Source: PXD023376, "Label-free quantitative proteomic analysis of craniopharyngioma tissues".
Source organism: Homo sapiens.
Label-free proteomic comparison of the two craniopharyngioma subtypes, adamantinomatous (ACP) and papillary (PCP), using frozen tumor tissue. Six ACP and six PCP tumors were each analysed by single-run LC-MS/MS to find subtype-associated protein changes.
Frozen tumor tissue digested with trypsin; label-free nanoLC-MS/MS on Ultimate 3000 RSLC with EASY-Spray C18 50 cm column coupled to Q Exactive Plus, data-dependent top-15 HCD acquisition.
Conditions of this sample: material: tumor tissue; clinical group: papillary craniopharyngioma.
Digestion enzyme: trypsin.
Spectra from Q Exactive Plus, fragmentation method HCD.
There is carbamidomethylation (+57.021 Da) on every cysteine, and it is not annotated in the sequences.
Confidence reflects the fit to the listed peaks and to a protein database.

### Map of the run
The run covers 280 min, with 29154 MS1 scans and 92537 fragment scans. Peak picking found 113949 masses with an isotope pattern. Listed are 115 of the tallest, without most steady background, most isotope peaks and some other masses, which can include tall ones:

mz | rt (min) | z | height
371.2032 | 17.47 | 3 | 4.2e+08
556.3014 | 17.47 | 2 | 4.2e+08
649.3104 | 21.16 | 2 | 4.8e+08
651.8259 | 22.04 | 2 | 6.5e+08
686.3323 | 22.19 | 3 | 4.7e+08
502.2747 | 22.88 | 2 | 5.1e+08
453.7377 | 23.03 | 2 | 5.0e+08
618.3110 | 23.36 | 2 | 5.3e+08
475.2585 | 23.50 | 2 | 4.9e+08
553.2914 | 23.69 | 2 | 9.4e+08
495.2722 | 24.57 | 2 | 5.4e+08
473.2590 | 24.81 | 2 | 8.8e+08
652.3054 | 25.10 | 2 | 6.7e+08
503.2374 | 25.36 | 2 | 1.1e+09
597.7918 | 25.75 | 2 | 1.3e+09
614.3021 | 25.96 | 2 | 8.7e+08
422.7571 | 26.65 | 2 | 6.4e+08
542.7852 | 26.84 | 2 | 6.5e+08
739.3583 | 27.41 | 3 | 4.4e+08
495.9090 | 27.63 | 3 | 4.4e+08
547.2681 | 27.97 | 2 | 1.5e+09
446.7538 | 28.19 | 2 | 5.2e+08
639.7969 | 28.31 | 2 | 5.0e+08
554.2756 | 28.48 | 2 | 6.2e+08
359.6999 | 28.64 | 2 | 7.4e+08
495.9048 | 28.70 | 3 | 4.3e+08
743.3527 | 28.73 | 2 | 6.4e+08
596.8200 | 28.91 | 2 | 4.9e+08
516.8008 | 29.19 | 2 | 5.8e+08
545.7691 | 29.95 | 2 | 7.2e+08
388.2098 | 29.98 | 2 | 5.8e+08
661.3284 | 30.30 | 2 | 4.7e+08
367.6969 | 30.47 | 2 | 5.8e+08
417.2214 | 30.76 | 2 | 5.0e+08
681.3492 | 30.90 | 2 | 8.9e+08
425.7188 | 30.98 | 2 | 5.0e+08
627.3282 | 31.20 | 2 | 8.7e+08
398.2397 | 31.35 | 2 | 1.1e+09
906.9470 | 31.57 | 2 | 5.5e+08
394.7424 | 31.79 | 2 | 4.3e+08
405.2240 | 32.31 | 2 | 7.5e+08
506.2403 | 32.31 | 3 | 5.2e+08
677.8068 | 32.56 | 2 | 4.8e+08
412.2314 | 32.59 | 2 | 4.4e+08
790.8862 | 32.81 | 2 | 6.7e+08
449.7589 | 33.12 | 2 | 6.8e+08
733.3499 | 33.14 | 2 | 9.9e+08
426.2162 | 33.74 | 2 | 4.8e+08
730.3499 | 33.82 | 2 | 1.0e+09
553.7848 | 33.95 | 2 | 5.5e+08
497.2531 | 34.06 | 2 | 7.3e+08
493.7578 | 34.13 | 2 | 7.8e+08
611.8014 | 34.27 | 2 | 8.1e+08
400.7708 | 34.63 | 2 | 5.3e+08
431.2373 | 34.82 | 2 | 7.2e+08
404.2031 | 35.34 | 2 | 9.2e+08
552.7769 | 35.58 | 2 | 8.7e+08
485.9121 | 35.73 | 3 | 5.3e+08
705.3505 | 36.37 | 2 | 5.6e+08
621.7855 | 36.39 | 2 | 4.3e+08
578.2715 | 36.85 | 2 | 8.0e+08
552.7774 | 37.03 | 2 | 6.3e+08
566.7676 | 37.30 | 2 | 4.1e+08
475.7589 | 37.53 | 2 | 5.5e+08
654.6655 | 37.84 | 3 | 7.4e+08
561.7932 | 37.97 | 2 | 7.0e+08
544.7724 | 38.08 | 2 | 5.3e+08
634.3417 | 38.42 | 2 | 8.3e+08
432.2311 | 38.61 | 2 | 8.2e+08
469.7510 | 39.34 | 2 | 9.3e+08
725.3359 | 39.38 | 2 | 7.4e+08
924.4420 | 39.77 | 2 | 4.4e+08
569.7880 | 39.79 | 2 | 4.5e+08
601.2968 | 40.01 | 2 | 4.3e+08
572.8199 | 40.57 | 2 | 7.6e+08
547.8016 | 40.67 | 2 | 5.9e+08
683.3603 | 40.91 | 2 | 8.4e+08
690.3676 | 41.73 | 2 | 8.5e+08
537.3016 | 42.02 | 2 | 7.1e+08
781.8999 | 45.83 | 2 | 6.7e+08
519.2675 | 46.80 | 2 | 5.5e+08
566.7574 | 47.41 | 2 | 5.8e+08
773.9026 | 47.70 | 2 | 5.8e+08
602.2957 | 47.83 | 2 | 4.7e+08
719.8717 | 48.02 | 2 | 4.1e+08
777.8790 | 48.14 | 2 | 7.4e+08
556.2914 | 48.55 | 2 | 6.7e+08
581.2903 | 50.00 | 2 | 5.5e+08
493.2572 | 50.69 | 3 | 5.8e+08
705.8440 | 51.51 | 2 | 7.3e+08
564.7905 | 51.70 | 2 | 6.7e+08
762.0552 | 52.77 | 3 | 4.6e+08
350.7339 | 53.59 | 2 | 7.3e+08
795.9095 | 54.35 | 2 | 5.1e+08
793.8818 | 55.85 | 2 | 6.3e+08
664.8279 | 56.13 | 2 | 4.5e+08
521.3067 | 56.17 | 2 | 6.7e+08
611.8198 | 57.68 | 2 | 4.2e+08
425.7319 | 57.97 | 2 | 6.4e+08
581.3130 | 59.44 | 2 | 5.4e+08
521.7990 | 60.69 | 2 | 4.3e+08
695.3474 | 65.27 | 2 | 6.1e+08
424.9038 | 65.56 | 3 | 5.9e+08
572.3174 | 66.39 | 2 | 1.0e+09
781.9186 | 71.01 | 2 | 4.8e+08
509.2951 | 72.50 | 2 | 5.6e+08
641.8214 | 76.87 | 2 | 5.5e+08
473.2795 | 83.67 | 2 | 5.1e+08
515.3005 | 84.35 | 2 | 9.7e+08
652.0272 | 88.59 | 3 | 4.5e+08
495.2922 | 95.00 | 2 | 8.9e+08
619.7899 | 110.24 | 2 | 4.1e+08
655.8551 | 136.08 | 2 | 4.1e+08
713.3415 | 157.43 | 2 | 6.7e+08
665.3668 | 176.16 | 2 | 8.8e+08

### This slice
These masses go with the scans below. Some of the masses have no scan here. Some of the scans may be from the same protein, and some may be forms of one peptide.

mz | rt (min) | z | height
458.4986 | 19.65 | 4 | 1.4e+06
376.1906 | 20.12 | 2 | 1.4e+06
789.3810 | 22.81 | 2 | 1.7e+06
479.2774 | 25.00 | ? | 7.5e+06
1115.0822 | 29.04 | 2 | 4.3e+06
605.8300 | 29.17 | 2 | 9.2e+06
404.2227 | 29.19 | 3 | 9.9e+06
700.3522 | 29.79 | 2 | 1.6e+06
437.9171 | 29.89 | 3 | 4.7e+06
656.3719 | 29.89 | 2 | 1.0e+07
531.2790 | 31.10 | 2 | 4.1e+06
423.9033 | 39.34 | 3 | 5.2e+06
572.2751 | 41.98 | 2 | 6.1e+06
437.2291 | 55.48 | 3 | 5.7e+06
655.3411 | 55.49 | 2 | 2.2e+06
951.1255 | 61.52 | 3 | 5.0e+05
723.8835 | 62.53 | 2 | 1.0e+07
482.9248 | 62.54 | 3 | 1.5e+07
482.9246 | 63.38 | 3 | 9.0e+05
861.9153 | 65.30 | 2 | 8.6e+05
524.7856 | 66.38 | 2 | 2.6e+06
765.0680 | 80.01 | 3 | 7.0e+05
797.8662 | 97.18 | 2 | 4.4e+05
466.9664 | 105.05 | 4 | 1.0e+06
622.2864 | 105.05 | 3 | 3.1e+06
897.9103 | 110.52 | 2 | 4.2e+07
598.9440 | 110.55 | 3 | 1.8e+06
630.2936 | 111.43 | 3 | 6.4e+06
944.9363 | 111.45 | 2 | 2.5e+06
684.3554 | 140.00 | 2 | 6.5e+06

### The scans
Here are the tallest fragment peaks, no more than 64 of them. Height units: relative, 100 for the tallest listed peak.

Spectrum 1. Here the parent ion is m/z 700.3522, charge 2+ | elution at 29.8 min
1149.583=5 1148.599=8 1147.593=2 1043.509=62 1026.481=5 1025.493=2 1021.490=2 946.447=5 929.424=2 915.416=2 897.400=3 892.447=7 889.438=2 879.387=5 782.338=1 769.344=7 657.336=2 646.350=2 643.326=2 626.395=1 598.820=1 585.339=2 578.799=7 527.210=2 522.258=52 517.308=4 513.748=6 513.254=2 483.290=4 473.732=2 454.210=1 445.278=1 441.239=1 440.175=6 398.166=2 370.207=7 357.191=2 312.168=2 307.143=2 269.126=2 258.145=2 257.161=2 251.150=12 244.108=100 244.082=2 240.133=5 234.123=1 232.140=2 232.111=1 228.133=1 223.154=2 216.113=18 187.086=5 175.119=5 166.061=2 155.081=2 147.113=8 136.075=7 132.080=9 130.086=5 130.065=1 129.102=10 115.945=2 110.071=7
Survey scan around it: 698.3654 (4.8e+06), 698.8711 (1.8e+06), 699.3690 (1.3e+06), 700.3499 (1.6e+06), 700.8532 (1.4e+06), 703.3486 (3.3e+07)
Interpretation: GWIPGNEENKQK - near certain, 99%
Protein: Myoferlin (MYOF, Q9NZM1)
Peak annotations: 147.113: y(1)+ | 517.308: y(4)+ | 646.350: y(5)+ | 889.438: y(7)+ | 473.732: y(8)++ | 1043.509: y(9)+ | 522.258: y(9)++ | 578.799: y(10)++ | 244.108: b(2)+ | 357.191: b(3)+ | 129.102: y(1)-H2O+ | 130.086: y(1)-NH3+ | 257.161: y(2)-H2O+ | 258.145: y(2)-NH3+ | 929.424: y(8)-NH3+ | 1025.493: y(9)-H2O+ | 1026.481: y(9)-NH3+ | 513.254: y(9)-H2O++ | 513.748: y(9)-NH3++ | 216.113: a(2)+ | 155.081: internal-PG | 269.126: internal-PGN | 398.166: internal-PGNE | 527.210: internal-PGNEE

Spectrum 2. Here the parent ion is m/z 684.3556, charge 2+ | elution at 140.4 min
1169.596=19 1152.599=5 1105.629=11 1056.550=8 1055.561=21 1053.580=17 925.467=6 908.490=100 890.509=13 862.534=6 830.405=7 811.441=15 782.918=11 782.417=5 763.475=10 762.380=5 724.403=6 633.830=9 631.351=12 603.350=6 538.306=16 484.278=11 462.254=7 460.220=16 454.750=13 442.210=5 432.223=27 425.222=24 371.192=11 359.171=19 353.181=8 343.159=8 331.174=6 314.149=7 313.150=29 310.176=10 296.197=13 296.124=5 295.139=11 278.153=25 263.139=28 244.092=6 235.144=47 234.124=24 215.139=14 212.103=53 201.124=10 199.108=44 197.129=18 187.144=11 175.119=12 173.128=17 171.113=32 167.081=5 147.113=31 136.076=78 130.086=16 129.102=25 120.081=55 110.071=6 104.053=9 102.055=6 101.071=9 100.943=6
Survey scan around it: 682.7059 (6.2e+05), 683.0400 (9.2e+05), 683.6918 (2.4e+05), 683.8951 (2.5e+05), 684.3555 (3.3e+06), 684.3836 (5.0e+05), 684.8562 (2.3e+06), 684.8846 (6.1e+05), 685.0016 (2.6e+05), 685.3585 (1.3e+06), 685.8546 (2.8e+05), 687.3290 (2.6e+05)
Interpretation: TPNFPSSVLFMK - near certain, 99%
Protein: Myoferlin (MYOF, Q9NZM1)
Peak annotations: 147.113: y(1)+ | 278.153: y(2)+ | 425.222: y(3)+ | 538.306: y(4)+ | 724.403: y(6)+ | 811.441: y(7)+ | 908.490: y(8)+ | 454.750: y(8)++ | 1055.561: y(9)+ | 1169.596: y(10)+ | 633.830: y(11)++ | 199.108: b(2)+ | 313.150: b(3)+ | 460.220: b(4)+ | 830.405: b(8)+ | 129.102: y(1)-H2O+ | 130.086: y(1)-NH3+ | 295.139: b(3)-H2O+ | 296.124: b(3)-NH3+ | 442.210: b(4)-H2O+ | 925.467: b(9)-H2O+ | 171.113: a(2)+ | 432.223: a(4)+ | 212.103: internal-PN | 359.171: internal-PNF | 371.192: internal-PSSV | 484.278: internal-PSSVL | 104.053: imm. M | 120.081: imm. F

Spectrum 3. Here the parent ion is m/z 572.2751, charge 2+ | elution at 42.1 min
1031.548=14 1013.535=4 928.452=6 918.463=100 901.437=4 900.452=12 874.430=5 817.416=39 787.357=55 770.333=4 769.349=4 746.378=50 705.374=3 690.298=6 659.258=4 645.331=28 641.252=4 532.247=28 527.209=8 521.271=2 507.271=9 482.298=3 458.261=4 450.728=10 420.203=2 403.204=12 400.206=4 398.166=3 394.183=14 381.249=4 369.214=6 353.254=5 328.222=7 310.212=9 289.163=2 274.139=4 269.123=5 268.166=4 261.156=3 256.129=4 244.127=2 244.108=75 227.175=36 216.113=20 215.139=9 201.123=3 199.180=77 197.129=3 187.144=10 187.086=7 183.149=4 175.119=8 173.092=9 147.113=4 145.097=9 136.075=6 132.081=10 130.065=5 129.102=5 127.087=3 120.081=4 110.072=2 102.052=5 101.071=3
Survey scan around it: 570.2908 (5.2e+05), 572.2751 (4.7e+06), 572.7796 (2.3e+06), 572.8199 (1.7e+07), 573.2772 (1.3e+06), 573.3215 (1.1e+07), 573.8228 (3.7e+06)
Against scan 1, the neutral mass is about 256.15 Da lighter. Shared peaks include scan 1's b(2)+ and y(1)+. Moved by the same mass, divided by the ion's charge: scan 1's y(4)+ to 261.156 (y(2)+ here), y(9)+ to 787.357 (y(7)+ here), y(9)++ to 394.183 (y(7)++ here), y(10)++ to 450.728 (y(8)++ here).
Interpretation: GWIPGNEENK - near certain, 99%
Protein: Myoferlin (MYOF, Q9NZM1)
Peak annotations: 147.113: y(1)+ | 261.156: y(2)+ | 690.298: y(6)+ | 787.357: y(7)+ | 394.183: y(7)++ | 900.452: y(8)+ | 450.728: y(8)++ | 244.108: b(2)+ | 129.102: y(1)-H2O+ | 244.127: y(2)-NH3+ | 769.349: y(7)-H2O+ | 770.333: y(7)-NH3+ | 216.113: a(2)+ | 268.166: internal-IPG | 269.123: internal-PGN | 398.166: internal-PGNE | 527.209: internal-PGNEE | 641.252: internal-PGNEEN
Probable co-eluting peptide: ILTATIENNR [z=2] - 175.119: y(1)+ | 227.175: b(2)+ | 289.163: y(2)+ | 328.222: b(3)+ | 403.204: y(3)+ | 532.247: y(4)+ | 645.331: y(5)+ | 746.378: y(6)+ | 817.416: y(7)+ | 918.463: y(8)+ | 1031.548: y(9)+

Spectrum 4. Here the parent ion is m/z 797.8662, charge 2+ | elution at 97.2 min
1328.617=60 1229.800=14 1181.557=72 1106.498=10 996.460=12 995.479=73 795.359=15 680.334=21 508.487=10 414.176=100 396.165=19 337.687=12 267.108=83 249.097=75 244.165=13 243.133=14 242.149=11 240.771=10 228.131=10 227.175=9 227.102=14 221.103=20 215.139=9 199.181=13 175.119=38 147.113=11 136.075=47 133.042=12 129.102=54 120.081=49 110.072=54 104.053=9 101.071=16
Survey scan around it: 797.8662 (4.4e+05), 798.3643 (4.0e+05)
Interpretation: EHFWSIDQTEFR - near certain, 99%
Protein: Myoferlin (MYOF, Q9NZM1)
Peak annotations: 175.119: y(1)+ | 680.334: y(5)+ | 795.359: y(6)+ | 995.479: y(8)+ | 1181.557: y(9)+ | 1328.617: y(10)+ | 267.108: b(2)+ | 414.176: b(3)+ | 249.097: b(2)-H2O+ | 396.165: b(3)-H2O+ | 101.071: imm. Q | 110.072: imm. H | 120.081: imm. F

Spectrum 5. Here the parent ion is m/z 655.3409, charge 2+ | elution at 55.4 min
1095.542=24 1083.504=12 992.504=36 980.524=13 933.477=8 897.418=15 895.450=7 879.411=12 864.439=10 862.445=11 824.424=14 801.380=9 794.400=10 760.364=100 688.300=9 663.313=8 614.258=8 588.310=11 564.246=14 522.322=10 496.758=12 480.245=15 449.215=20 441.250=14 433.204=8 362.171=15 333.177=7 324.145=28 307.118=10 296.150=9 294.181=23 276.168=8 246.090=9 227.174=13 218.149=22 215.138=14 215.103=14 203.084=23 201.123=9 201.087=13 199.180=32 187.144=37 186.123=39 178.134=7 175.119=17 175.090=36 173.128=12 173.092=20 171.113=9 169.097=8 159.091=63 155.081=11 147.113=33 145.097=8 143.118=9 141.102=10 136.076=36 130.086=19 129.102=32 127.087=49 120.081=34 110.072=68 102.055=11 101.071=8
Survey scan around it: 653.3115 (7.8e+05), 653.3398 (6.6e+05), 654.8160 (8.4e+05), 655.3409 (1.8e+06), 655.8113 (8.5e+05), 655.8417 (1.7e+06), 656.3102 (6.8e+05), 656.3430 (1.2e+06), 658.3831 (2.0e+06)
Interpretation: LLWHPVMNGDK - near certain, 99%
Protein: Myoferlin (MYOF, Q9NZM1)
Peak annotations: 147.113: y(1)+ | 433.204: y(4)+ | 564.246: y(5)+ | 663.313: y(6)+ | 760.364: y(7)+ | 897.418: y(8)+ | 449.215: y(8)++ | 1083.504: y(9)+ | 227.174: b(2)+ | 129.102: y(1)-H2O+ | 130.086: y(1)-NH3+ | 879.411: y(8)-H2O+ | 199.180: a(2)+ | 614.258: internal-PVMNGD | 110.072: imm. H | 159.091: imm. W

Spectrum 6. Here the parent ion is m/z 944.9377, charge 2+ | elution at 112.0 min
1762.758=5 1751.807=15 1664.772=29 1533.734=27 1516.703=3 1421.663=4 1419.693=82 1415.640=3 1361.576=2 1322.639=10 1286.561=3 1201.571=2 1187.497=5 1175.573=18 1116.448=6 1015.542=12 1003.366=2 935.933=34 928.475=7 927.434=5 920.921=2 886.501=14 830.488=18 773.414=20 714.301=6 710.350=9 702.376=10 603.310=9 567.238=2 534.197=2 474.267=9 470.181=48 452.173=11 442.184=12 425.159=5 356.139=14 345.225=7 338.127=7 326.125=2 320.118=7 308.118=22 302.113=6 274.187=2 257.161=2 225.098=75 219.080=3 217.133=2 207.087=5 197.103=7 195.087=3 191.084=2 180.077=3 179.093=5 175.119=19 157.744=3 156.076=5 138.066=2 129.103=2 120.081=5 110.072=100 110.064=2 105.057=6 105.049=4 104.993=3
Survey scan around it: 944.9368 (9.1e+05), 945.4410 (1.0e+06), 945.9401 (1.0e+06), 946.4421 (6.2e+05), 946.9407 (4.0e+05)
Interpretation: HSMNPFCEIAVEEAVR - near certain, 99%
Protein: Electron transfer flavoprotein subunit beta (ETFB, P38117)
Peak annotations: 175.119: y(1)+ | 274.187: y(2)+ | 345.225: y(3)+ | 474.267: y(4)+ | 603.310: y(5)+ | 702.376: y(6)+ | 773.414: y(7)+ | 886.501: y(8)+ | 1015.542: y(9)+ | 1175.573: y(10)+ | 1322.639: y(11)+ | 1419.693: y(12)+ | 710.350: y(12)++ | 1533.734: y(13)+ | 1664.772: y(14)+ | 1751.807: y(15)+ | 225.098: b(2)+ | 356.139: b(3)+ | 470.181: b(4)+ | 567.238: b(5)+ | 714.301: b(6)+ | 1003.366: b(8)+ | 1187.497: b(10)+ | 1286.561: b(11)+ | 257.161: y(2)-NH3+ | 1516.703: y(13)-NH3+ | 207.087: b(2)-H2O+ | 338.127: b(3)-H2O+ | 452.173: b(4)-H2O+ | 197.103: a(2)+ | 442.184: a(4)+ | 935.933: precursor-H2O++ | 191.084: internal-SM-CO | 219.080: internal-SM | 534.197: internal-PFCE | 110.072: imm. H | 120.081: imm. F

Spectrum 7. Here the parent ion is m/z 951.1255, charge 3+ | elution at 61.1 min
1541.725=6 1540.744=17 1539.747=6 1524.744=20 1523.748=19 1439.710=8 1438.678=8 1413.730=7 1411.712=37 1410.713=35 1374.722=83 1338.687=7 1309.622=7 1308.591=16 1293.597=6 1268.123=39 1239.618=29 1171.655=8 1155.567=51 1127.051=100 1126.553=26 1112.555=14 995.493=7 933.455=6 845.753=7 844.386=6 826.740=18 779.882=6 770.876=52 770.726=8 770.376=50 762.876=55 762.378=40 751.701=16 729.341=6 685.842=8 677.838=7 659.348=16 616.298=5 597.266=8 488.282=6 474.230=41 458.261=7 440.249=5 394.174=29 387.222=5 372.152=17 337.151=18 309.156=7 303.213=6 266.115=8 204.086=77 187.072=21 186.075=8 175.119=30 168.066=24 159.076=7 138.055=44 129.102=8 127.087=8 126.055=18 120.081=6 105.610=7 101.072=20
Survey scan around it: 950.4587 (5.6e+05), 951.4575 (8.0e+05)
Interpretation: TGLVSSTWDRQFYFTQGGNLMSQAR isolated at M+1 - toss-up, 40%
Protein: DCC-interacting protein 13-alpha (APPL1, Q9UKG1), if the peptide is right
Peak annotations: 175.119: y(1)+ | 933.455: y(9)+ | 1309.622: y(12)+ | 159.076: b(2)+ | 458.261: b(5)+ | 616.298: b(11)++ | 1541.725: b(13)+ | 440.249: b(5)-H2O+ | 1523.748: b(13)-H2O+ | 762.378: b(13)-H2O++ | 101.072: imm. Q | 120.081: imm. F | 762.876: b(13)-H2O++ M+1 | 1524.744: b(13)-H2O+ M+1

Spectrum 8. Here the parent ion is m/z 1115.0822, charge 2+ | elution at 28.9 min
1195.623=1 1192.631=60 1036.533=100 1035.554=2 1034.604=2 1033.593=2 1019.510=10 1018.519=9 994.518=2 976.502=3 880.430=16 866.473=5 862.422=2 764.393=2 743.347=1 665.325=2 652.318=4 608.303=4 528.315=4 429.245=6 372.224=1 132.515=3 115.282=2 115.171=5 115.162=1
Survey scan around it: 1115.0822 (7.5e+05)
Interpretation: no peptide assigned

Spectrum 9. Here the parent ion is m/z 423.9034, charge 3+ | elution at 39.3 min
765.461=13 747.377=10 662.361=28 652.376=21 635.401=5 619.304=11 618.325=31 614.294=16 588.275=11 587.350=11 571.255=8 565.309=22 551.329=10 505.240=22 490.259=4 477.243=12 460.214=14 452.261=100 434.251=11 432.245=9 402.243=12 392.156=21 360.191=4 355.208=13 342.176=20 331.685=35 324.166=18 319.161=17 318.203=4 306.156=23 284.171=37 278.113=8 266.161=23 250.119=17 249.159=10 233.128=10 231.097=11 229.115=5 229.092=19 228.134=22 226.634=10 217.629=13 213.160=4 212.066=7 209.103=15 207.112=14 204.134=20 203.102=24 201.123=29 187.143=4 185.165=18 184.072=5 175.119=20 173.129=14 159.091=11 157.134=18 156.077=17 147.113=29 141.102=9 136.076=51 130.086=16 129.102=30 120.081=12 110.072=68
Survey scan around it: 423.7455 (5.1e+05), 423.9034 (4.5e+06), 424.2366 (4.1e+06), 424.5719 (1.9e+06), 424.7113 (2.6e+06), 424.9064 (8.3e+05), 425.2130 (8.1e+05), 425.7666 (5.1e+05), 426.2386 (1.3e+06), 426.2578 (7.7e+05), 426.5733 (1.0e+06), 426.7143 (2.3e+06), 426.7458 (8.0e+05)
Interpretation: INNYLTVPAHK - near certain, 99%
Protein: Sodium/hydrogen exchanger 1 (SLC9A1, P19634)
Peak annotations: 147.113: y(1)+ | 284.171: y(2)+ | 355.208: y(3)+ | 452.261: y(4)+ | 226.634: y(4)++ | 551.329: y(5)+ | 652.376: y(6)+ | 765.461: y(7)+ | 228.134: b(2)+ | 342.176: b(3)+ | 505.240: b(4)+ | 618.325: b(5)+ | 129.102: y(1)-H2O+ | 130.086: y(1)-NH3+ | 266.161: y(2)-H2O+ | 434.251: y(4)-H2O+ | 324.166: b(3)-H2O+ | 477.243: a(4)+ | 173.129: internal-TV-CO | 201.123: internal-TV | 209.103: internal-AH | 229.092: internal-NN | 250.119: internal-NY-CO | 278.113: internal-NY | 306.156: internal-PAH | 392.156: internal-NNY | 110.072: imm. H | 136.076: imm. Y

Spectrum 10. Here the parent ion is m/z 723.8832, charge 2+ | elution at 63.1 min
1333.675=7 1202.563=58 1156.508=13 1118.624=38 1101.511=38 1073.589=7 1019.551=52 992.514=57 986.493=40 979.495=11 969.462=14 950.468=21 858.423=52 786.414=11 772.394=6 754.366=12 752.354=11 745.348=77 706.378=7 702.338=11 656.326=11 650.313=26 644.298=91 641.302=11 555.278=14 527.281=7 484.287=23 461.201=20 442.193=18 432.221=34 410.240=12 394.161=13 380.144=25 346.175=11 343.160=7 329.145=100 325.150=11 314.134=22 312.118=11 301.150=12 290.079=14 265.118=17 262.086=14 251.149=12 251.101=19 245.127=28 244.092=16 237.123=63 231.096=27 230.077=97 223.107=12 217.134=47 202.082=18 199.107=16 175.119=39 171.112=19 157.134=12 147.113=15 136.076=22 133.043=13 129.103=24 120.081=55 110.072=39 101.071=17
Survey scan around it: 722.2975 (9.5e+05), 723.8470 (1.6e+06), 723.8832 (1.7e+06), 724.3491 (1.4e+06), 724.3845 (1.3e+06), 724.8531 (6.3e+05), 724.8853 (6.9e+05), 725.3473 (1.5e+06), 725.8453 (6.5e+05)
Interpretation: NDVVGTTYLHLSK - very likely, 90%
Protein: Myoferlin (MYOF, Q9NZM1)
Peak annotations: 147.113: y(1)+ | 484.287: y(4)+ | 1019.551: y(9)+ | 1118.624: y(10)+ | 230.077: b(2)+ | 329.145: b(3)+ | 129.103: y(1)-H2O+ | 312.118: b(3)-NH3+ | 202.082: a(2)+ | 301.150: a(3)+ | 110.072: imm. H | 136.076: imm. Y
Probable co-eluting peptide: FPTDQLTPDQER [z=2] - 175.119: y(1)+ | 245.127: b(2)+ | 346.175: b(3)+ | 432.221: y(3)+ | 461.201: b(4)+ | 644.298: y(5)+ | 745.348: y(6)+ | 986.493: y(8)+ | 1101.511: y(9)+ | 1202.563: y(10)+

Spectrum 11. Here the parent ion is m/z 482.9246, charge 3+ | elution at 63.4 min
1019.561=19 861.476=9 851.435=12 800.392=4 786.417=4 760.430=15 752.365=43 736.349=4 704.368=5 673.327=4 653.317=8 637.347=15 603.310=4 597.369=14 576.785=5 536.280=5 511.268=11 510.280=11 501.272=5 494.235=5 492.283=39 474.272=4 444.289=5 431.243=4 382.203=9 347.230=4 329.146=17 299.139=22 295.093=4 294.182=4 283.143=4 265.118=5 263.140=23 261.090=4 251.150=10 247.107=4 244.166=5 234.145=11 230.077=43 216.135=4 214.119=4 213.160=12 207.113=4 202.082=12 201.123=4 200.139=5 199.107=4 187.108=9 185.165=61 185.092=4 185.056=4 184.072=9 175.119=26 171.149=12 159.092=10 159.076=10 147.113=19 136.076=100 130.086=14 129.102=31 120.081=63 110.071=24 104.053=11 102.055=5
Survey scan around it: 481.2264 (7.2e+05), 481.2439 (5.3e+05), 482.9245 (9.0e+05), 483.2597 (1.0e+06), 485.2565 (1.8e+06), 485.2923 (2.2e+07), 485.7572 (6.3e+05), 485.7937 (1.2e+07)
Same neutral mass as scan 10, in a different charge state and at about the same time. Recurring here: that scan's b(2)+, b(3)+, y(1)+ and y(9)+.
Interpretation: NDVVGTTYLHLSK - near certain, 99%
Protein: Myoferlin (MYOF, Q9NZM1)
Peak annotations: 147.113: y(1)+ | 234.145: y(2)+ | 347.230: y(3)+ | 597.369: y(5)+ | 760.430: y(6)+ | 861.476: y(7)+ | 431.243: y(7)++ | 1019.561: y(9)+ | 510.280: y(9)++ | 230.077: b(2)+ | 329.146: b(3)+ | 129.102: y(1)-H2O+ | 130.086: y(1)-NH3+ | 216.135: y(2)-H2O+ | 501.272: y(9)-H2O++ | 202.082: a(2)+ | 110.071: imm. H | 136.076: imm. Y

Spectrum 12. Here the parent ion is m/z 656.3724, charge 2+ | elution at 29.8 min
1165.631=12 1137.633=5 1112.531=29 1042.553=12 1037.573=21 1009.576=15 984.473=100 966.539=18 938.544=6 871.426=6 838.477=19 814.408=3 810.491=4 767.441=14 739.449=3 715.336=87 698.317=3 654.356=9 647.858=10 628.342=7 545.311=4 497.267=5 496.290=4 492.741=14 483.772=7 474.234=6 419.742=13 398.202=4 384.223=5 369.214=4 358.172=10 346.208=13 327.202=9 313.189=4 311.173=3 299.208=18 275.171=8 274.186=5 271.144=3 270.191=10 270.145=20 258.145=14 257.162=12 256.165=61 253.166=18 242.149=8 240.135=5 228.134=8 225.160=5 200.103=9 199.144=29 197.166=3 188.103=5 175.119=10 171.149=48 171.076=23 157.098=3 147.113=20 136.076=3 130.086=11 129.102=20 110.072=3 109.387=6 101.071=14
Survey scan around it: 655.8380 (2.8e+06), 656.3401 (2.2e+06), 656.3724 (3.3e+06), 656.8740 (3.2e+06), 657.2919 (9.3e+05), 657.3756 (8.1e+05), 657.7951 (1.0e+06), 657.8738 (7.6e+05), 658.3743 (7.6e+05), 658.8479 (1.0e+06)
Interpretation: LRPESALAQAQK - near certain, 99%
Protein: Mitochondrial import receptor subunit TOM70 (TOMM70, O94826)
Peak annotations: 147.113: y(1)+ | 275.171: y(2)+ | 346.208: y(3)+ | 1042.553: y(10)+ | 270.191: b(2)+ | 496.290: b(4)+ | 654.356: b(6)+ | 767.441: b(7)+ | 384.223: b(7)++ | 838.477: b(8)+ | 419.742: b(8)++ | 966.539: b(9)+ | 483.772: b(9)++ | 1037.573: b(10)+ | 1165.631: b(11)+ | 129.102: y(1)-H2O+ | 130.086: y(1)-NH3+ | 257.162: y(2)-H2O+ | 258.145: y(2)-NH3+ | 253.166: b(2)-NH3+ | 739.449: a(7)+ | 938.544: a(9)+ | 1009.576: a(10)+ | 1137.633: a(11)+ | 647.858: precursor-NH3++ | 256.165: internal-ALA | 313.189: internal-LAQ | 101.071: imm. Q

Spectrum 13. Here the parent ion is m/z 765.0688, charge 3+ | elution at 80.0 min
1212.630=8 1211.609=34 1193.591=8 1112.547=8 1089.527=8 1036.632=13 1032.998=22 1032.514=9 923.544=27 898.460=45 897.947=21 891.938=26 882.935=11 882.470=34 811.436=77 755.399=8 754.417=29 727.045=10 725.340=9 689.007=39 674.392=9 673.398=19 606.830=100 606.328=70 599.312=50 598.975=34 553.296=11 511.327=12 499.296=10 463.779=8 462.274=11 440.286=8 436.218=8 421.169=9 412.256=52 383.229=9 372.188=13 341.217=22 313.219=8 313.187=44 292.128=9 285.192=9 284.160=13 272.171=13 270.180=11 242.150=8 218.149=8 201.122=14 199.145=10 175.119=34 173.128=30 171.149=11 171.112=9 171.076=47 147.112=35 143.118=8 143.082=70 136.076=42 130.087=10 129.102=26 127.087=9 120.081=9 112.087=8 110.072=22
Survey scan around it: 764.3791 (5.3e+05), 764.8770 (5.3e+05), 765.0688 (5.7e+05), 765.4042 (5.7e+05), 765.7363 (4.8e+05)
Interpretation: VVAAAVPSSGSGVGGGGTAGPGTGGLPR - very likely, 90%
Protein: Mitochondrial import receptor subunit TOM70 (TOMM70, O94826)
Peak annotations: 175.119: y(1)+ | 272.171: y(2)+ | 499.296: y(5)+ | 754.417: y(8)+ | 811.436: y(9)+ | 882.470: y(10)+ | 1211.609: y(15)+ | 891.938: y(22)++ | 199.145: b(2)+ | 270.180: b(3)+ | 341.217: b(4)+ | 412.256: b(5)+ | 511.327: b(6)+ | 1193.591: y(15)-H2O+ | 882.935: y(22)-H2O++ | 171.149: a(2)+ | 242.150: internal-VAA | 284.160: internal-VPS | 313.187: internal-VAAA | 112.087: imm. R-NH3

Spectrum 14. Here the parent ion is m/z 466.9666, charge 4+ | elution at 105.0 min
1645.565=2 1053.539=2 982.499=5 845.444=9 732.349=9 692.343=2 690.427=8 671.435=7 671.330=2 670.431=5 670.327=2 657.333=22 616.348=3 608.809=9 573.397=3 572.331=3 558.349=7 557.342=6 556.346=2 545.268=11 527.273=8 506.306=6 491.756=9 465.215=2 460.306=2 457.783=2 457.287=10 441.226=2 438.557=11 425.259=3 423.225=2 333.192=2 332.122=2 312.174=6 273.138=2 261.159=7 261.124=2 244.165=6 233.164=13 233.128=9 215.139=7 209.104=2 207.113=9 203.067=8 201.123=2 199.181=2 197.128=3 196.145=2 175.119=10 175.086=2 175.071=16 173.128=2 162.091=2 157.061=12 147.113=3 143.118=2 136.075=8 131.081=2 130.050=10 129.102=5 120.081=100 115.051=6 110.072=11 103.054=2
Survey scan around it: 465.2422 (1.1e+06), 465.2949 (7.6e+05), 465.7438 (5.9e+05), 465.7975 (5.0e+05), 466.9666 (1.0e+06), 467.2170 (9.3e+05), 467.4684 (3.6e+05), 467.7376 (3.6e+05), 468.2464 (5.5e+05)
Interpretation: DSFSDPYAHICFLHR - near certain, 99%
Protein: Myoferlin (MYOF, Q9NZM1)
Peak annotations: 175.119: y(1)+ | 312.174: y(2)+ | 425.259: y(3)+ | 572.331: y(4)+ | 732.349: y(5)+ | 845.444: y(6)+ | 423.225: y(6)++ | 982.499: y(7)+ | 491.756: y(7)++ | 1053.539: y(8)+ | 527.273: y(8)++ | 608.809: y(9)++ | 657.333: y(10)++ | 438.557: y(10)+++ | 203.067: b(2)+ | 332.122: b(3)-H2O+ | 175.071: a(2)+ | 209.104: internal-AH | 233.128: internal-PY-CO | 233.164: internal-FL-CO | 261.124: internal-PY | 261.159: internal-FL | 110.072: imm. H | 120.081: imm. F | 136.075: imm. Y

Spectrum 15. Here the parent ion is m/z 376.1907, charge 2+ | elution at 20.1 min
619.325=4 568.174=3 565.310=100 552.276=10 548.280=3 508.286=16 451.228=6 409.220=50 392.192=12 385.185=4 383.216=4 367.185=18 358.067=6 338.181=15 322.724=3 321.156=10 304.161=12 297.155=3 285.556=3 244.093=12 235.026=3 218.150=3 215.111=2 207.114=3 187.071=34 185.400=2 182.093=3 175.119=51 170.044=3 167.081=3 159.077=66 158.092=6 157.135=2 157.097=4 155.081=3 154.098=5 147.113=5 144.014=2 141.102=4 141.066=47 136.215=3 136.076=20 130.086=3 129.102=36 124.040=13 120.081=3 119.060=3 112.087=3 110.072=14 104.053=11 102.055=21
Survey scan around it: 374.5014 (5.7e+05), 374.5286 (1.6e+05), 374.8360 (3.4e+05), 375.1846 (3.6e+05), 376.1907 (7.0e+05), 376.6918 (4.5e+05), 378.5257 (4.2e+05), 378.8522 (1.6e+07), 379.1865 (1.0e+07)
Interpretation: GEGVAYR - near certain, 99%
Protein: Myoferlin (MYOF, Q9NZM1) (or a close relative)
Peak annotations: 175.119: y(1)+ | 338.181: y(2)+ | 409.220: y(3)+ | 508.286: y(4)+ | 565.310: y(5)+ | 187.071: b(2)+ | 244.093: b(3)+ | 158.092: y(1)-NH3+ | 321.156: y(2)-NH3+ | 392.192: y(3)-NH3+ | 548.280: y(5)-NH3+ | 159.077: a(2)+ | 367.185: precursor-H2O++ | 129.102: internal-GV-CO | 157.097: internal-GV | 102.055: imm. E | 112.087: imm. R-NH3 | 136.076: imm. Y

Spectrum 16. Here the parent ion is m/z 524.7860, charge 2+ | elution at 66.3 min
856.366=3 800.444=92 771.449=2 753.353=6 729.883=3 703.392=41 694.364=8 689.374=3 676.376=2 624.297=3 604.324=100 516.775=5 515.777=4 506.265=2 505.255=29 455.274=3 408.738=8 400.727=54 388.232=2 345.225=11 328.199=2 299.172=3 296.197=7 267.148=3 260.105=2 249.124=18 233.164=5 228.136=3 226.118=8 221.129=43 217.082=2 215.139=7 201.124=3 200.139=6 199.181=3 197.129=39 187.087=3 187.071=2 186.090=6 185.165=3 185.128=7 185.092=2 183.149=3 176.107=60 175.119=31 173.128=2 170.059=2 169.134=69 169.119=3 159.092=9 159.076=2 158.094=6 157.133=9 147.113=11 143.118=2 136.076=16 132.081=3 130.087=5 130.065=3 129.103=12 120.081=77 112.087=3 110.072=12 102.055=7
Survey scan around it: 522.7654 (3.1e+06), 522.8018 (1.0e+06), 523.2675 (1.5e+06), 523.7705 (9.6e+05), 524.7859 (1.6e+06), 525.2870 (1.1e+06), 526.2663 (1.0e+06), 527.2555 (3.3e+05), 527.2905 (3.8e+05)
Interpretation: FTPVVCGLR - near certain, 99%
Protein: Isoform 2 of Latent-transforming growth factor beta-binding protein 4 (LTBP4, Q8N2S1-2)
Peak annotations: 175.119: y(1)+ | 345.225: y(3)+ | 505.255: y(4)+ | 604.324: y(5)+ | 703.392: y(6)+ | 800.444: y(7)+ | 400.727: y(7)++ | 249.124: b(2)+ | 158.094: y(1)-NH3+ | 328.199: y(3)-NH3+ | 221.129: a(2)+ | 515.777: precursor-H2O++ | 169.134: internal-PV-CO | 197.129: internal-PV | 260.105: internal-VC | 296.197: internal-PVV | 112.087: imm. R-NH3 | 120.081: imm. F

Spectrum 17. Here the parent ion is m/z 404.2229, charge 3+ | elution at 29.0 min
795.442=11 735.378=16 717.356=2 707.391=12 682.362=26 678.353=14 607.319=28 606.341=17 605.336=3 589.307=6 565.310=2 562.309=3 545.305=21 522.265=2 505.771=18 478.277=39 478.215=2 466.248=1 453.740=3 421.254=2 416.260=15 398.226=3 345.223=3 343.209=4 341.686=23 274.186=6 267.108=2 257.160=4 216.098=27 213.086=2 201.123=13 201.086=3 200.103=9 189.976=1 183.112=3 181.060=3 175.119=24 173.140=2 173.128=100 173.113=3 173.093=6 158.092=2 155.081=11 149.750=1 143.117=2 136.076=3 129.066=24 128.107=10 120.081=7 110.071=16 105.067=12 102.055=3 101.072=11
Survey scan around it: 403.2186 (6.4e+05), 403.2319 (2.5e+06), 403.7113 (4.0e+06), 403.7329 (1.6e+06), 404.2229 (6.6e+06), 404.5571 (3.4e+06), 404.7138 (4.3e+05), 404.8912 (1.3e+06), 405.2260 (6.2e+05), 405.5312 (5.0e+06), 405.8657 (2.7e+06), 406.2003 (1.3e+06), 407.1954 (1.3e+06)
Interpretation: SLSQIHEAAVR - near certain, 99%
Protein: Myoferlin (MYOF, Q9NZM1)
Peak annotations: 175.119: y(1)+ | 274.186: y(2)+ | 345.223: y(3)+ | 173.113: y(3)++ | 416.260: y(4)+ | 545.305: y(5)+ | 682.362: y(6)+ | 341.686: y(6)++ | 795.442: y(7)+ | 398.226: y(7)++ | 505.771: y(9)++ | 562.309: y(10)++ | 201.123: b(2)+ | 158.092: y(1)-NH3+ | 257.160: y(2)-NH3+ | 453.740: y(8)-NH3++ | 183.112: b(2)-H2O+ | 173.128: a(2)+ | 173.093: internal-EA-CO | 201.086: internal-EA | 216.098: internal-SQ | 267.108: internal-HE | 101.072: imm. Q | 102.055: imm. E | 110.071: imm. H

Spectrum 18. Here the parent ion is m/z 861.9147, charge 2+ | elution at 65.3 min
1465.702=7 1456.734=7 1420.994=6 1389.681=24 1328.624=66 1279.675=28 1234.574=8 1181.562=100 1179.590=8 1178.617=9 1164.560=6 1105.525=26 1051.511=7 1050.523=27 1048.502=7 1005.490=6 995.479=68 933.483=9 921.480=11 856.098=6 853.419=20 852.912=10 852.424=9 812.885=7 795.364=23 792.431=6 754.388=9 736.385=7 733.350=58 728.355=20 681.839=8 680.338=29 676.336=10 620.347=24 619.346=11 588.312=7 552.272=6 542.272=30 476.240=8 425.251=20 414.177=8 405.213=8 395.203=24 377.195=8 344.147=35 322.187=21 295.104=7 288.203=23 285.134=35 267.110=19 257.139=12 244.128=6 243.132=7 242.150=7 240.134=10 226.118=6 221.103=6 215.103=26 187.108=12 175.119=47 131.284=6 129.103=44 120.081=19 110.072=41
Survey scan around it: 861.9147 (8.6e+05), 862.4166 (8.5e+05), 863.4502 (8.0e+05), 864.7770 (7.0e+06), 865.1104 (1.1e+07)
Compared with scan 4, the neutral mass is about 128.10 Da heavier. The peaks in common include that scan's y(1)+, y(5)+, y(6)+, y(8)+, y(9)+ and y(10)+. Shifted by that mass: scan 4's b(2)+ to 395.203 (b(3)+ here), b(3)+ to 542.272 (b(4)+ here).
Interpretation: KEHFWSIDQTEFR - near certain, 99%
Protein: Myoferlin (MYOF, Q9NZM1)
Peak annotations: 175.119: y(1)+ | 322.187: y(2)+ | 552.272: y(4)+ | 680.338: y(5)+ | 795.364: y(6)+ | 995.479: y(8)+ | 1181.562: y(9)+ | 1328.624: y(10)+ | 1465.702: y(11)+ | 733.350: y(11)++ | 395.203: b(3)+ | 542.272: b(4)+ | 728.355: b(5)+ | 240.134: b(2)-H2O+ | 377.195: b(3)-H2O+ | 852.912: precursor-H2O++ | 257.139: internal-HF-CO | 267.110: internal-EH | 285.134: internal-HF | 414.177: internal-EHF | 110.072: imm. H | 120.081: imm. F | 853.419: precursor-H2O++ M+1

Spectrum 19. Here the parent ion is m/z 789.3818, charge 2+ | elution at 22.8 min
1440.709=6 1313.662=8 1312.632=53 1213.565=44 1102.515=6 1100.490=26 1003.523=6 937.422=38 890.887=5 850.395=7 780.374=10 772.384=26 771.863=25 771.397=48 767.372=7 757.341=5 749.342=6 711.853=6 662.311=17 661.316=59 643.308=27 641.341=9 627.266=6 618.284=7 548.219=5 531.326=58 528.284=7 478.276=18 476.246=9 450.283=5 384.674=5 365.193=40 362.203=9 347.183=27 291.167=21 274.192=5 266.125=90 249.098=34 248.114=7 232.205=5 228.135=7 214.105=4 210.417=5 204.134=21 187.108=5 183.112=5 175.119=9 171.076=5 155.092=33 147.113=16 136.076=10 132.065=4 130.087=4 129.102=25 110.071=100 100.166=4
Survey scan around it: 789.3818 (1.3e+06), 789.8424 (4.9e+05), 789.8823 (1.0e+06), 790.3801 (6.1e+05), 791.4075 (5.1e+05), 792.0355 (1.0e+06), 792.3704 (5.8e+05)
Interpretation: HQVLYSTSGENASGK - near certain, 99%
Protein: Myoferlin (MYOF, Q9NZM1)
Peak annotations: 147.113: y(1)+ | 204.134: y(2)+ | 291.167: y(3)+ | 362.203: y(4)+ | 476.246: y(5)+ | 662.311: y(7)+ | 749.342: y(8)+ | 850.395: y(9)+ | 937.422: y(10)+ | 1100.490: y(11)+ | 1213.565: y(12)+ | 1312.632: y(13)+ | 1440.709: y(14)+ | 266.125: b(2)+ | 365.193: b(3)+ | 478.276: b(4)+ | 641.341: b(5)+ | 1102.515: b(10)+ | 129.102: y(1)-H2O+ | 130.087: y(1)-NH3+ | 187.108: y(2)-NH3+ | 711.853: y(14)-H2O++ | 248.114: b(2)-H2O+ | 249.098: b(2)-NH3+ | 347.183: b(3)-H2O+ | 450.283: a(4)+ | 780.374: precursor-H2O++ | 228.135: internal-QV | 110.071: imm. H | 136.076: imm. Y

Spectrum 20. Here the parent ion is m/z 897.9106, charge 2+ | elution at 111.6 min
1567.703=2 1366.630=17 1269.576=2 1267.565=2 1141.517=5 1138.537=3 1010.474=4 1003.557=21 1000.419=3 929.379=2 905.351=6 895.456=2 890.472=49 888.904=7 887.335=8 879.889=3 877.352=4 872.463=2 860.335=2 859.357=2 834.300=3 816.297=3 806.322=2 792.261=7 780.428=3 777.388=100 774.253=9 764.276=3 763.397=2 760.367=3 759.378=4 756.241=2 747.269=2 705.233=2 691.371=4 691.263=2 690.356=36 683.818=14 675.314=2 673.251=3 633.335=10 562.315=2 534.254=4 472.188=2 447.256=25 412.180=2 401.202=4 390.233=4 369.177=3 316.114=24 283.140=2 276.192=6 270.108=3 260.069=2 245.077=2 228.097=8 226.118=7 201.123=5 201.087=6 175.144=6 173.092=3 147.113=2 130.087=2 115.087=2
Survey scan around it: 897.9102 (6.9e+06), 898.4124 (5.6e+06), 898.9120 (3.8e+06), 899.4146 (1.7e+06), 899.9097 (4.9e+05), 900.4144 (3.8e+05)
Interpretation: AEDIPQMDDAFSQTVK - near certain, 99%
Protein: Myoferlin (MYOF, Q9NZM1)
Peak annotations: 147.113: y(1)+ | 562.315: y(5)+ | 780.428: y(7)+ | 895.456: y(8)+ | 1010.474: y(9)+ | 1141.517: y(10)+ | 1269.576: y(11)+ | 1366.630: y(12)+ | 683.818: y(12)++ | 201.087: b(2)+ | 316.114: b(3)+ | 130.087: y(1)-NH3+ | 691.371: y(6)-H2O+ | 763.397: y(7)-NH3+ | 173.092: a(2)+ | 888.904: precursor-H2O++ | 472.188: internal-PQMD

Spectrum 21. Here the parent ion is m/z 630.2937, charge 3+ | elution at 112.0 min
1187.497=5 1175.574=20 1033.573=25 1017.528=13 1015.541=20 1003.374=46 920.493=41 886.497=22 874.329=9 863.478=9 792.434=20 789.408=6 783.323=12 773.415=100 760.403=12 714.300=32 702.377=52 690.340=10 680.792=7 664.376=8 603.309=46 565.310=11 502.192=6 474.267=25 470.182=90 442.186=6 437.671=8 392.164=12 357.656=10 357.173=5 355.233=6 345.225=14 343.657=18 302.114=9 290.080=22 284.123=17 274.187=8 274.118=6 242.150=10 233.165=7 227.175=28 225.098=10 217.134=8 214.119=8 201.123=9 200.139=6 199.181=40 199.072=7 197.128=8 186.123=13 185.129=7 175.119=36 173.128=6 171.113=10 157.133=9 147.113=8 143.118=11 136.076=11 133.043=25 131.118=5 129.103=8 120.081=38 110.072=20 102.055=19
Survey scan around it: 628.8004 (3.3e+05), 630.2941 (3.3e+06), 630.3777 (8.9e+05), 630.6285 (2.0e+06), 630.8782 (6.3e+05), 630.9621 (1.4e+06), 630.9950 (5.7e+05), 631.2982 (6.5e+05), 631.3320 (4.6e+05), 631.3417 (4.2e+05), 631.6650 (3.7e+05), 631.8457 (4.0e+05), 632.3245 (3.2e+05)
Same neutral mass as scan 6, in a different charge state and at about the same time. Recurring here: that scan's y(3)+, y(4)+, y(5)+, y(6)+, y(7)+, y(8)+, y(9)+ and y(10)+.
Interpretation: HSMNPFCEIAVEEAVR - near certain, 99%
Protein: Electron transfer flavoprotein subunit beta (ETFB, P38117)
Peak annotations: 175.119: y(1)+ | 274.187: y(2)+ | 345.225: y(3)+ | 474.267: y(4)+ | 603.309: y(5)+ | 702.377: y(6)+ | 773.415: y(7)+ | 886.497: y(8)+ | 1015.541: y(9)+ | 1175.574: y(10)+ | 225.098: b(2)+ | 470.182: b(4)+ | 284.123: b(5)++ | 714.300: b(6)+ | 357.656: b(6)++ | 874.329: b(7)+ | 437.671: b(7)++ | 1003.374: b(8)+ | 502.192: b(8)++ | 1187.497: b(10)+ | 442.186: a(4)+ | 143.118: internal-AV-CO | 157.133: internal-IA-CO | 171.113: internal-AV | 185.129: internal-IA | 290.080: internal-CE | 102.055: imm. E | 110.072: imm. H | 120.081: imm. F | 133.043: imm. C(cam)

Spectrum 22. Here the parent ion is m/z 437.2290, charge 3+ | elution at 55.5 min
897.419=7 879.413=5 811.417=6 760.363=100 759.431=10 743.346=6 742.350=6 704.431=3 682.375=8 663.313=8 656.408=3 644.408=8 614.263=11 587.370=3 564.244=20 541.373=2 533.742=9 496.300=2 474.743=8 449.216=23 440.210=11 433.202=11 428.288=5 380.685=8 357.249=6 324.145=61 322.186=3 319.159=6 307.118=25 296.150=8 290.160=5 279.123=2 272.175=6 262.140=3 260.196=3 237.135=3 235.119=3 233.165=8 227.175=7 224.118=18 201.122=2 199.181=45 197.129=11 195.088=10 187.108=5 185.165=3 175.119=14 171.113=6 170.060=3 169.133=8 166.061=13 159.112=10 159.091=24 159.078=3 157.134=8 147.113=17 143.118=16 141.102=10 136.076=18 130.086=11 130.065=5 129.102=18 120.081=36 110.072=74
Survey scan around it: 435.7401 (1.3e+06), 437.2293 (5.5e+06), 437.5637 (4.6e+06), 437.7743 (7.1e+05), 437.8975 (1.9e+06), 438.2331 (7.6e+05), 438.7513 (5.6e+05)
Same neutral mass as scan 5, in a different charge state and at about the same time. Shared peaks include that scan's b(2)+, y(1)+, y(4)+, y(5)+, y(6)+, y(7)+, y(8)+ and y(8)++.
Interpretation: LLWHPVMNGDK - near certain, 99%
Protein: Myoferlin (MYOF, Q9NZM1)
Peak annotations: 147.113: y(1)+ | 262.140: y(2)+ | 319.159: y(3)+ | 433.202: y(4)+ | 564.244: y(5)+ | 663.313: y(6)+ | 760.363: y(7)+ | 380.685: y(7)++ | 897.419: y(8)+ | 449.216: y(8)++ | 227.175: b(2)+ | 129.102: y(1)-H2O+ | 130.086: y(1)-NH3+ | 742.350: y(7)-H2O+ | 743.346: y(7)-NH3+ | 879.413: y(8)-H2O+ | 440.210: y(8)-H2O++ | 533.742: y(9)-NH3++ | 199.181: a(2)+ | 169.133: internal-PV-CO | 197.129: internal-PV | 235.119: internal-HP | 296.150: internal-WH-CO | 324.145: internal-WH | 614.263: internal-PVMNGD | 110.072: imm. H | 159.091: imm. W

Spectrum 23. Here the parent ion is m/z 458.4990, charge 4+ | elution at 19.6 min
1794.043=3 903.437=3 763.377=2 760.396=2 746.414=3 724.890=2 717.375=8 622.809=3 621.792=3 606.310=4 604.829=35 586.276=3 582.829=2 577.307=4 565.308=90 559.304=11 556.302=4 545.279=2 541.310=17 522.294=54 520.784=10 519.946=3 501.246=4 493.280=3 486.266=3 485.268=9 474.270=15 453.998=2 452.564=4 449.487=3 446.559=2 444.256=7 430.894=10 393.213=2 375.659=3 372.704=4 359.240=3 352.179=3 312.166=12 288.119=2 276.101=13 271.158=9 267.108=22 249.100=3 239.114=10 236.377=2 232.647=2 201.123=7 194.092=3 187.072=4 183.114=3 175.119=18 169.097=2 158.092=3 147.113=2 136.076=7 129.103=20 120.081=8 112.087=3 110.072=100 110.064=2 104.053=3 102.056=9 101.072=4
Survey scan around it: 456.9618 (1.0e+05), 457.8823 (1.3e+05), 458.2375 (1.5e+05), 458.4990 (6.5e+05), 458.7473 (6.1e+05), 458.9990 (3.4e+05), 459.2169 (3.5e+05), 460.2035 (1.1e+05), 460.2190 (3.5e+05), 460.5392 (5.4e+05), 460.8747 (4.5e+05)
Interpretation: HESLRPAAGQSRPPTAR - near certain, 99%
Protein: DCC-interacting protein 13-alpha (APPL1, Q9UKG1)
Peak annotations: 175.119: y(1)+ | 444.256: y(4)+ | 541.310: y(5)+ | 271.158: y(5)++ | 485.268: y(9)++ | 520.784: y(10)++ | 556.302: y(11)++ | 604.829: y(12)++ | 493.280: y(14)+++ | 522.294: y(15)+++ | 565.308: y(16)+++ | 267.108: b(2)+ | 312.166: b(5)++ | 430.894: b(12)+++ | 158.092: y(1)-NH3+ | 249.100: b(2)-H2O+ | 352.179: b(6)-NH3++ | 239.114: a(2)+ | 453.998: precursor-H2O++++ | 169.097: internal-PA | 183.114: internal-SL-H2O | 201.123: internal-SL | 486.266: internal-ESLR | 101.072: imm. Q | 102.056: imm. E | 110.072: imm. H | 112.087: imm. R-NH3

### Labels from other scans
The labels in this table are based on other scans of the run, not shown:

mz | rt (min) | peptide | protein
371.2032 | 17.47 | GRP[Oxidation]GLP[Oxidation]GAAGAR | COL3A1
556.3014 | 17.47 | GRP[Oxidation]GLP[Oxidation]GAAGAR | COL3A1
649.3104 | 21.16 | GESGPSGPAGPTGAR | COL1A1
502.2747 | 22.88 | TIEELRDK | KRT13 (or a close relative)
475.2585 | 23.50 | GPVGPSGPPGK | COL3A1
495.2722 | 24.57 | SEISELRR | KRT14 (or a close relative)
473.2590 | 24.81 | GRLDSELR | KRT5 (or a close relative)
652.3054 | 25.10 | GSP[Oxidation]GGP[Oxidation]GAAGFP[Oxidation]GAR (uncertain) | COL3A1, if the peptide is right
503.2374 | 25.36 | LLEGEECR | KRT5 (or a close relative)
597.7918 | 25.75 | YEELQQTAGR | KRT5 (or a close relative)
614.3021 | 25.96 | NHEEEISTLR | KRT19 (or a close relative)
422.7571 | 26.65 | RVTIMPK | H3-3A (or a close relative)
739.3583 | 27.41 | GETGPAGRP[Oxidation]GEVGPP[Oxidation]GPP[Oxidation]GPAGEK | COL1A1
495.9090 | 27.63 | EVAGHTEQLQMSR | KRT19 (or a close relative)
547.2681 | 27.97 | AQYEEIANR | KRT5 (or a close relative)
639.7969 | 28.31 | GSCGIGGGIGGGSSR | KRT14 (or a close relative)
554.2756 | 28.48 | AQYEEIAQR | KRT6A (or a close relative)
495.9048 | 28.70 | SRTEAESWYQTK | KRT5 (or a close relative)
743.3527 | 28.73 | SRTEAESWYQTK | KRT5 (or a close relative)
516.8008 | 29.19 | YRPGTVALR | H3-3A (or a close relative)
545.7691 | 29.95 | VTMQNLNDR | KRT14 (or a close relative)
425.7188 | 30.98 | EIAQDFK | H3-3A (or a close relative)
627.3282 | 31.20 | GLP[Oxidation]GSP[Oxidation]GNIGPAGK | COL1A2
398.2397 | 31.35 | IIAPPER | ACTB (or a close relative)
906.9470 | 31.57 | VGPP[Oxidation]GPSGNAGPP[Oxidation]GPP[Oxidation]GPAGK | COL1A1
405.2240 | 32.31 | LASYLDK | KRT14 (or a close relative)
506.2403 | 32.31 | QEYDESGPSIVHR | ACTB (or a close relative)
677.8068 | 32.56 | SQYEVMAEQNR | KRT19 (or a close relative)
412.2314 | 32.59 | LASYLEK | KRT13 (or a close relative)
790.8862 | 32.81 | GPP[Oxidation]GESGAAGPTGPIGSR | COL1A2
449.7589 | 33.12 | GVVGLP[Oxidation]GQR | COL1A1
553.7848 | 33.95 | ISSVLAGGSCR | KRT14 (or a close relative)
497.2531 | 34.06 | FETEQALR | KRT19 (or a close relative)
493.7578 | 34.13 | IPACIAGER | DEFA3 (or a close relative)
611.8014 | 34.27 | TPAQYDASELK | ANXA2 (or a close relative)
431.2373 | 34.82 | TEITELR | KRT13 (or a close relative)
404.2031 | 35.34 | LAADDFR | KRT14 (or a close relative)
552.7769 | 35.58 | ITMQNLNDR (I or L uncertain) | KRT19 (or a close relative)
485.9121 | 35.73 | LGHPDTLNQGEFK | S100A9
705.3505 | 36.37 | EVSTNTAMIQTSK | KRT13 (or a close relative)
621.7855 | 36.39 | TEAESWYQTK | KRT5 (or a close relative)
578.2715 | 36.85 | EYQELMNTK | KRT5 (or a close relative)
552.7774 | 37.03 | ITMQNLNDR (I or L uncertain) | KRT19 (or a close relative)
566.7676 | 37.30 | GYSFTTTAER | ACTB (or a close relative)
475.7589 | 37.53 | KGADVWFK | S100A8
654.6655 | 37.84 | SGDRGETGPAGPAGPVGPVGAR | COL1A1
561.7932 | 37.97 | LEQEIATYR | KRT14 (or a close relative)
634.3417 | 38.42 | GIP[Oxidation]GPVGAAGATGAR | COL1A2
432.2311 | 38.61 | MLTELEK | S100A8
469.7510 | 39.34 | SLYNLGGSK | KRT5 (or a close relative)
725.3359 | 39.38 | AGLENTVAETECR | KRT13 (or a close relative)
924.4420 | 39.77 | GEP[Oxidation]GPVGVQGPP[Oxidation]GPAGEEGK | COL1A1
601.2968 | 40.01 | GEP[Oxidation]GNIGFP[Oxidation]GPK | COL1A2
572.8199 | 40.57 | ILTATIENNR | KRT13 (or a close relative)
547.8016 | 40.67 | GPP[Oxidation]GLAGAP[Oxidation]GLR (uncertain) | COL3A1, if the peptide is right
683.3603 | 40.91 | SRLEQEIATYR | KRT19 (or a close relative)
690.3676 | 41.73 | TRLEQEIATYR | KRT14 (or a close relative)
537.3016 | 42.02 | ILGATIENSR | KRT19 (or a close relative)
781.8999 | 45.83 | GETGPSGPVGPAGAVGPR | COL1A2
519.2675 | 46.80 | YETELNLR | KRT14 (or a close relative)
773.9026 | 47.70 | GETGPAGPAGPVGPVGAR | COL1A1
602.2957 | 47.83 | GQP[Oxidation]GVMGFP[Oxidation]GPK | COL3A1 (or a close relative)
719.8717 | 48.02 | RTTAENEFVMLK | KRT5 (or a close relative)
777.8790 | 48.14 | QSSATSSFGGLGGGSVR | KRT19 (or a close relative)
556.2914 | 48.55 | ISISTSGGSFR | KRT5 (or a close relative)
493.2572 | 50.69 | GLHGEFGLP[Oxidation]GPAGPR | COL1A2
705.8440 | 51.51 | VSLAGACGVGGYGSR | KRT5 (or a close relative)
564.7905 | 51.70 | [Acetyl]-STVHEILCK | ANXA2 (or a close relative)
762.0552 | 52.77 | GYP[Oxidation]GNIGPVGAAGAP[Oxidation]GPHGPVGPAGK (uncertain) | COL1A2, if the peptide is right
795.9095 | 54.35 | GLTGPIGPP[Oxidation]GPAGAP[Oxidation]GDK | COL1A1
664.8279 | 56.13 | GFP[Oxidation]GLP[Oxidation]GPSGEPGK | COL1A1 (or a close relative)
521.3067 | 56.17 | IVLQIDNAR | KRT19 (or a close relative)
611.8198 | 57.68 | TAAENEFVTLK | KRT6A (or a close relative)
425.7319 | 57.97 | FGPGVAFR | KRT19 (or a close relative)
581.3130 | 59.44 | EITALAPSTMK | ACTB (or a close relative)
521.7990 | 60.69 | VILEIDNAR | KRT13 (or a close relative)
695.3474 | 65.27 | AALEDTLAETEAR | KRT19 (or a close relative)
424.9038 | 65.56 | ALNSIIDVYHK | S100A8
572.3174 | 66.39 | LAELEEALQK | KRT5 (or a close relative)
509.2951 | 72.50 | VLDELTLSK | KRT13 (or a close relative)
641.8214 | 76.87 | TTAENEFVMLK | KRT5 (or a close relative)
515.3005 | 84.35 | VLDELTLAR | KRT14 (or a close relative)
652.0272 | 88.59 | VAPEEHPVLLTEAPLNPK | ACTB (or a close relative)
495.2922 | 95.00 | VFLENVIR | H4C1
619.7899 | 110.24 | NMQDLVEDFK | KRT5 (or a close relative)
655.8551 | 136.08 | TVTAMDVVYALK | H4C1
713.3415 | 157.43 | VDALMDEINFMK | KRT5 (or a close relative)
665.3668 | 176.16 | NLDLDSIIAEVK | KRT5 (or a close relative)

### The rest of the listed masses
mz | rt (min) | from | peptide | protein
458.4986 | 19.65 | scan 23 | HESLRPAAGQSRPPTAR | APPL1
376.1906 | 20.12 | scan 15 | GEGVAYR | MYOF (or a close relative)
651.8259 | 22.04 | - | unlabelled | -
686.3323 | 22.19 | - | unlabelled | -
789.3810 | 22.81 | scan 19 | HQVLYSTSGENASGK | MYOF
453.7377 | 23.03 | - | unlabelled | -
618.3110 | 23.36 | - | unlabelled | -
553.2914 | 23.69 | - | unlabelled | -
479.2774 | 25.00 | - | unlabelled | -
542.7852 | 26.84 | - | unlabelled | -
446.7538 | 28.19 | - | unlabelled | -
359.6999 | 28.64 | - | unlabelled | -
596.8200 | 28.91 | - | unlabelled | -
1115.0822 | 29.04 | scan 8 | unlabelled | -
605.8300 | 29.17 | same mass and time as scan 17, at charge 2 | SLSQIHEAAVR | MYOF
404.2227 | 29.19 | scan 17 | SLSQIHEAAVR | MYOF
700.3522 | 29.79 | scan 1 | GWIPGNEENKQK | MYOF
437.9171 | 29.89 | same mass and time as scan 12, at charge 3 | LRPESALAQAQK | TOMM70
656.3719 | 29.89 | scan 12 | LRPESALAQAQK | TOMM70
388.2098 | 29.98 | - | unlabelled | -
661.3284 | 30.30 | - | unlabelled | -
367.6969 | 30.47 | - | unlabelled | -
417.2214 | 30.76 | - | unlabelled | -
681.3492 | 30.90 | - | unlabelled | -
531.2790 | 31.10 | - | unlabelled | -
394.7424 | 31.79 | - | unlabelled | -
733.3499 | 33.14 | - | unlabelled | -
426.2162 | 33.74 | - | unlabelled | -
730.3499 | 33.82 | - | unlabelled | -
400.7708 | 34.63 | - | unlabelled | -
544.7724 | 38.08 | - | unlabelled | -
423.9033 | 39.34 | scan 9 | INNYLTVPAHK | SLC9A1
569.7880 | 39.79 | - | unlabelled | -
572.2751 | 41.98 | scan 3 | GWIPGNEENK | MYOF
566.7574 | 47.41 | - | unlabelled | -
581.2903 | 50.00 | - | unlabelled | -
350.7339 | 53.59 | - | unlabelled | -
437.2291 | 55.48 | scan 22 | LLWHPVMNGDK | MYOF
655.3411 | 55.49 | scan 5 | LLWHPVMNGDK | MYOF
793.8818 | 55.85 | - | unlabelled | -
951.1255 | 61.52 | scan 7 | TGLVSSTWDRQFYFTQGGNLMSQAR isolated at M+1 (only a guess) | APPL1, if the peptide is right
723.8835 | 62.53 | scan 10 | NDVVGTTYLHLSK | MYOF
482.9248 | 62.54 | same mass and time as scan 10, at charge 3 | NDVVGTTYLHLSK | MYOF
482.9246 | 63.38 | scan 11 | NDVVGTTYLHLSK | MYOF
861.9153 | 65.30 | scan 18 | KEHFWSIDQTEFR | MYOF
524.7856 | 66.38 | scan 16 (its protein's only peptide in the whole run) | FTPVVCGLR | LTBP4 (rests on one peptide)
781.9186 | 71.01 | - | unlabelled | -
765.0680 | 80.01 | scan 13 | VVAAAVPSSGSGVGGGGTAGPGTGGLPR | TOMM70
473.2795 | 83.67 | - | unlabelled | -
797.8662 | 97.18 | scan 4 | EHFWSIDQTEFR | MYOF
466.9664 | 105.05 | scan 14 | DSFSDPYAHICFLHR | MYOF
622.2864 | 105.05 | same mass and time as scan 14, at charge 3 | DSFSDPYAHICFLHR | MYOF
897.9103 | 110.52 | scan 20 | AEDIPQMDDAFSQTVK | MYOF
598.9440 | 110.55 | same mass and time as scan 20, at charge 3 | AEDIPQMDDAFSQTVK | MYOF
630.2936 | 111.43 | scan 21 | HSMNPFCEIAVEEAVR | ETFB
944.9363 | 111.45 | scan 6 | HSMNPFCEIAVEEAVR | ETFB
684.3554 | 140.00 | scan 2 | TPNFPSSVLFMK | MYOF

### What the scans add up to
- Scans 1, 2, 3, 4, 5, 10, 11, 14, 15, 17, 18, 19, 20 and 22: 12 peptides of Myoferlin (MYOF, Q9NZM1). These scans cover residues 367-382, 451-463, 528-534, 729-739, 794-808, 1157-1171, 1248-1258, 1349-1360, 1819-1830 and 1866-1878 of its 2061 residues. 1 of the peptides could also come from a close relative.
- Scans 12 and 13: 2 peptides of Mitochondrial import receptor subunit TOM70 (TOMM70, O94826). These scans cover residues 11-38 and 430-441 of its 608 residues.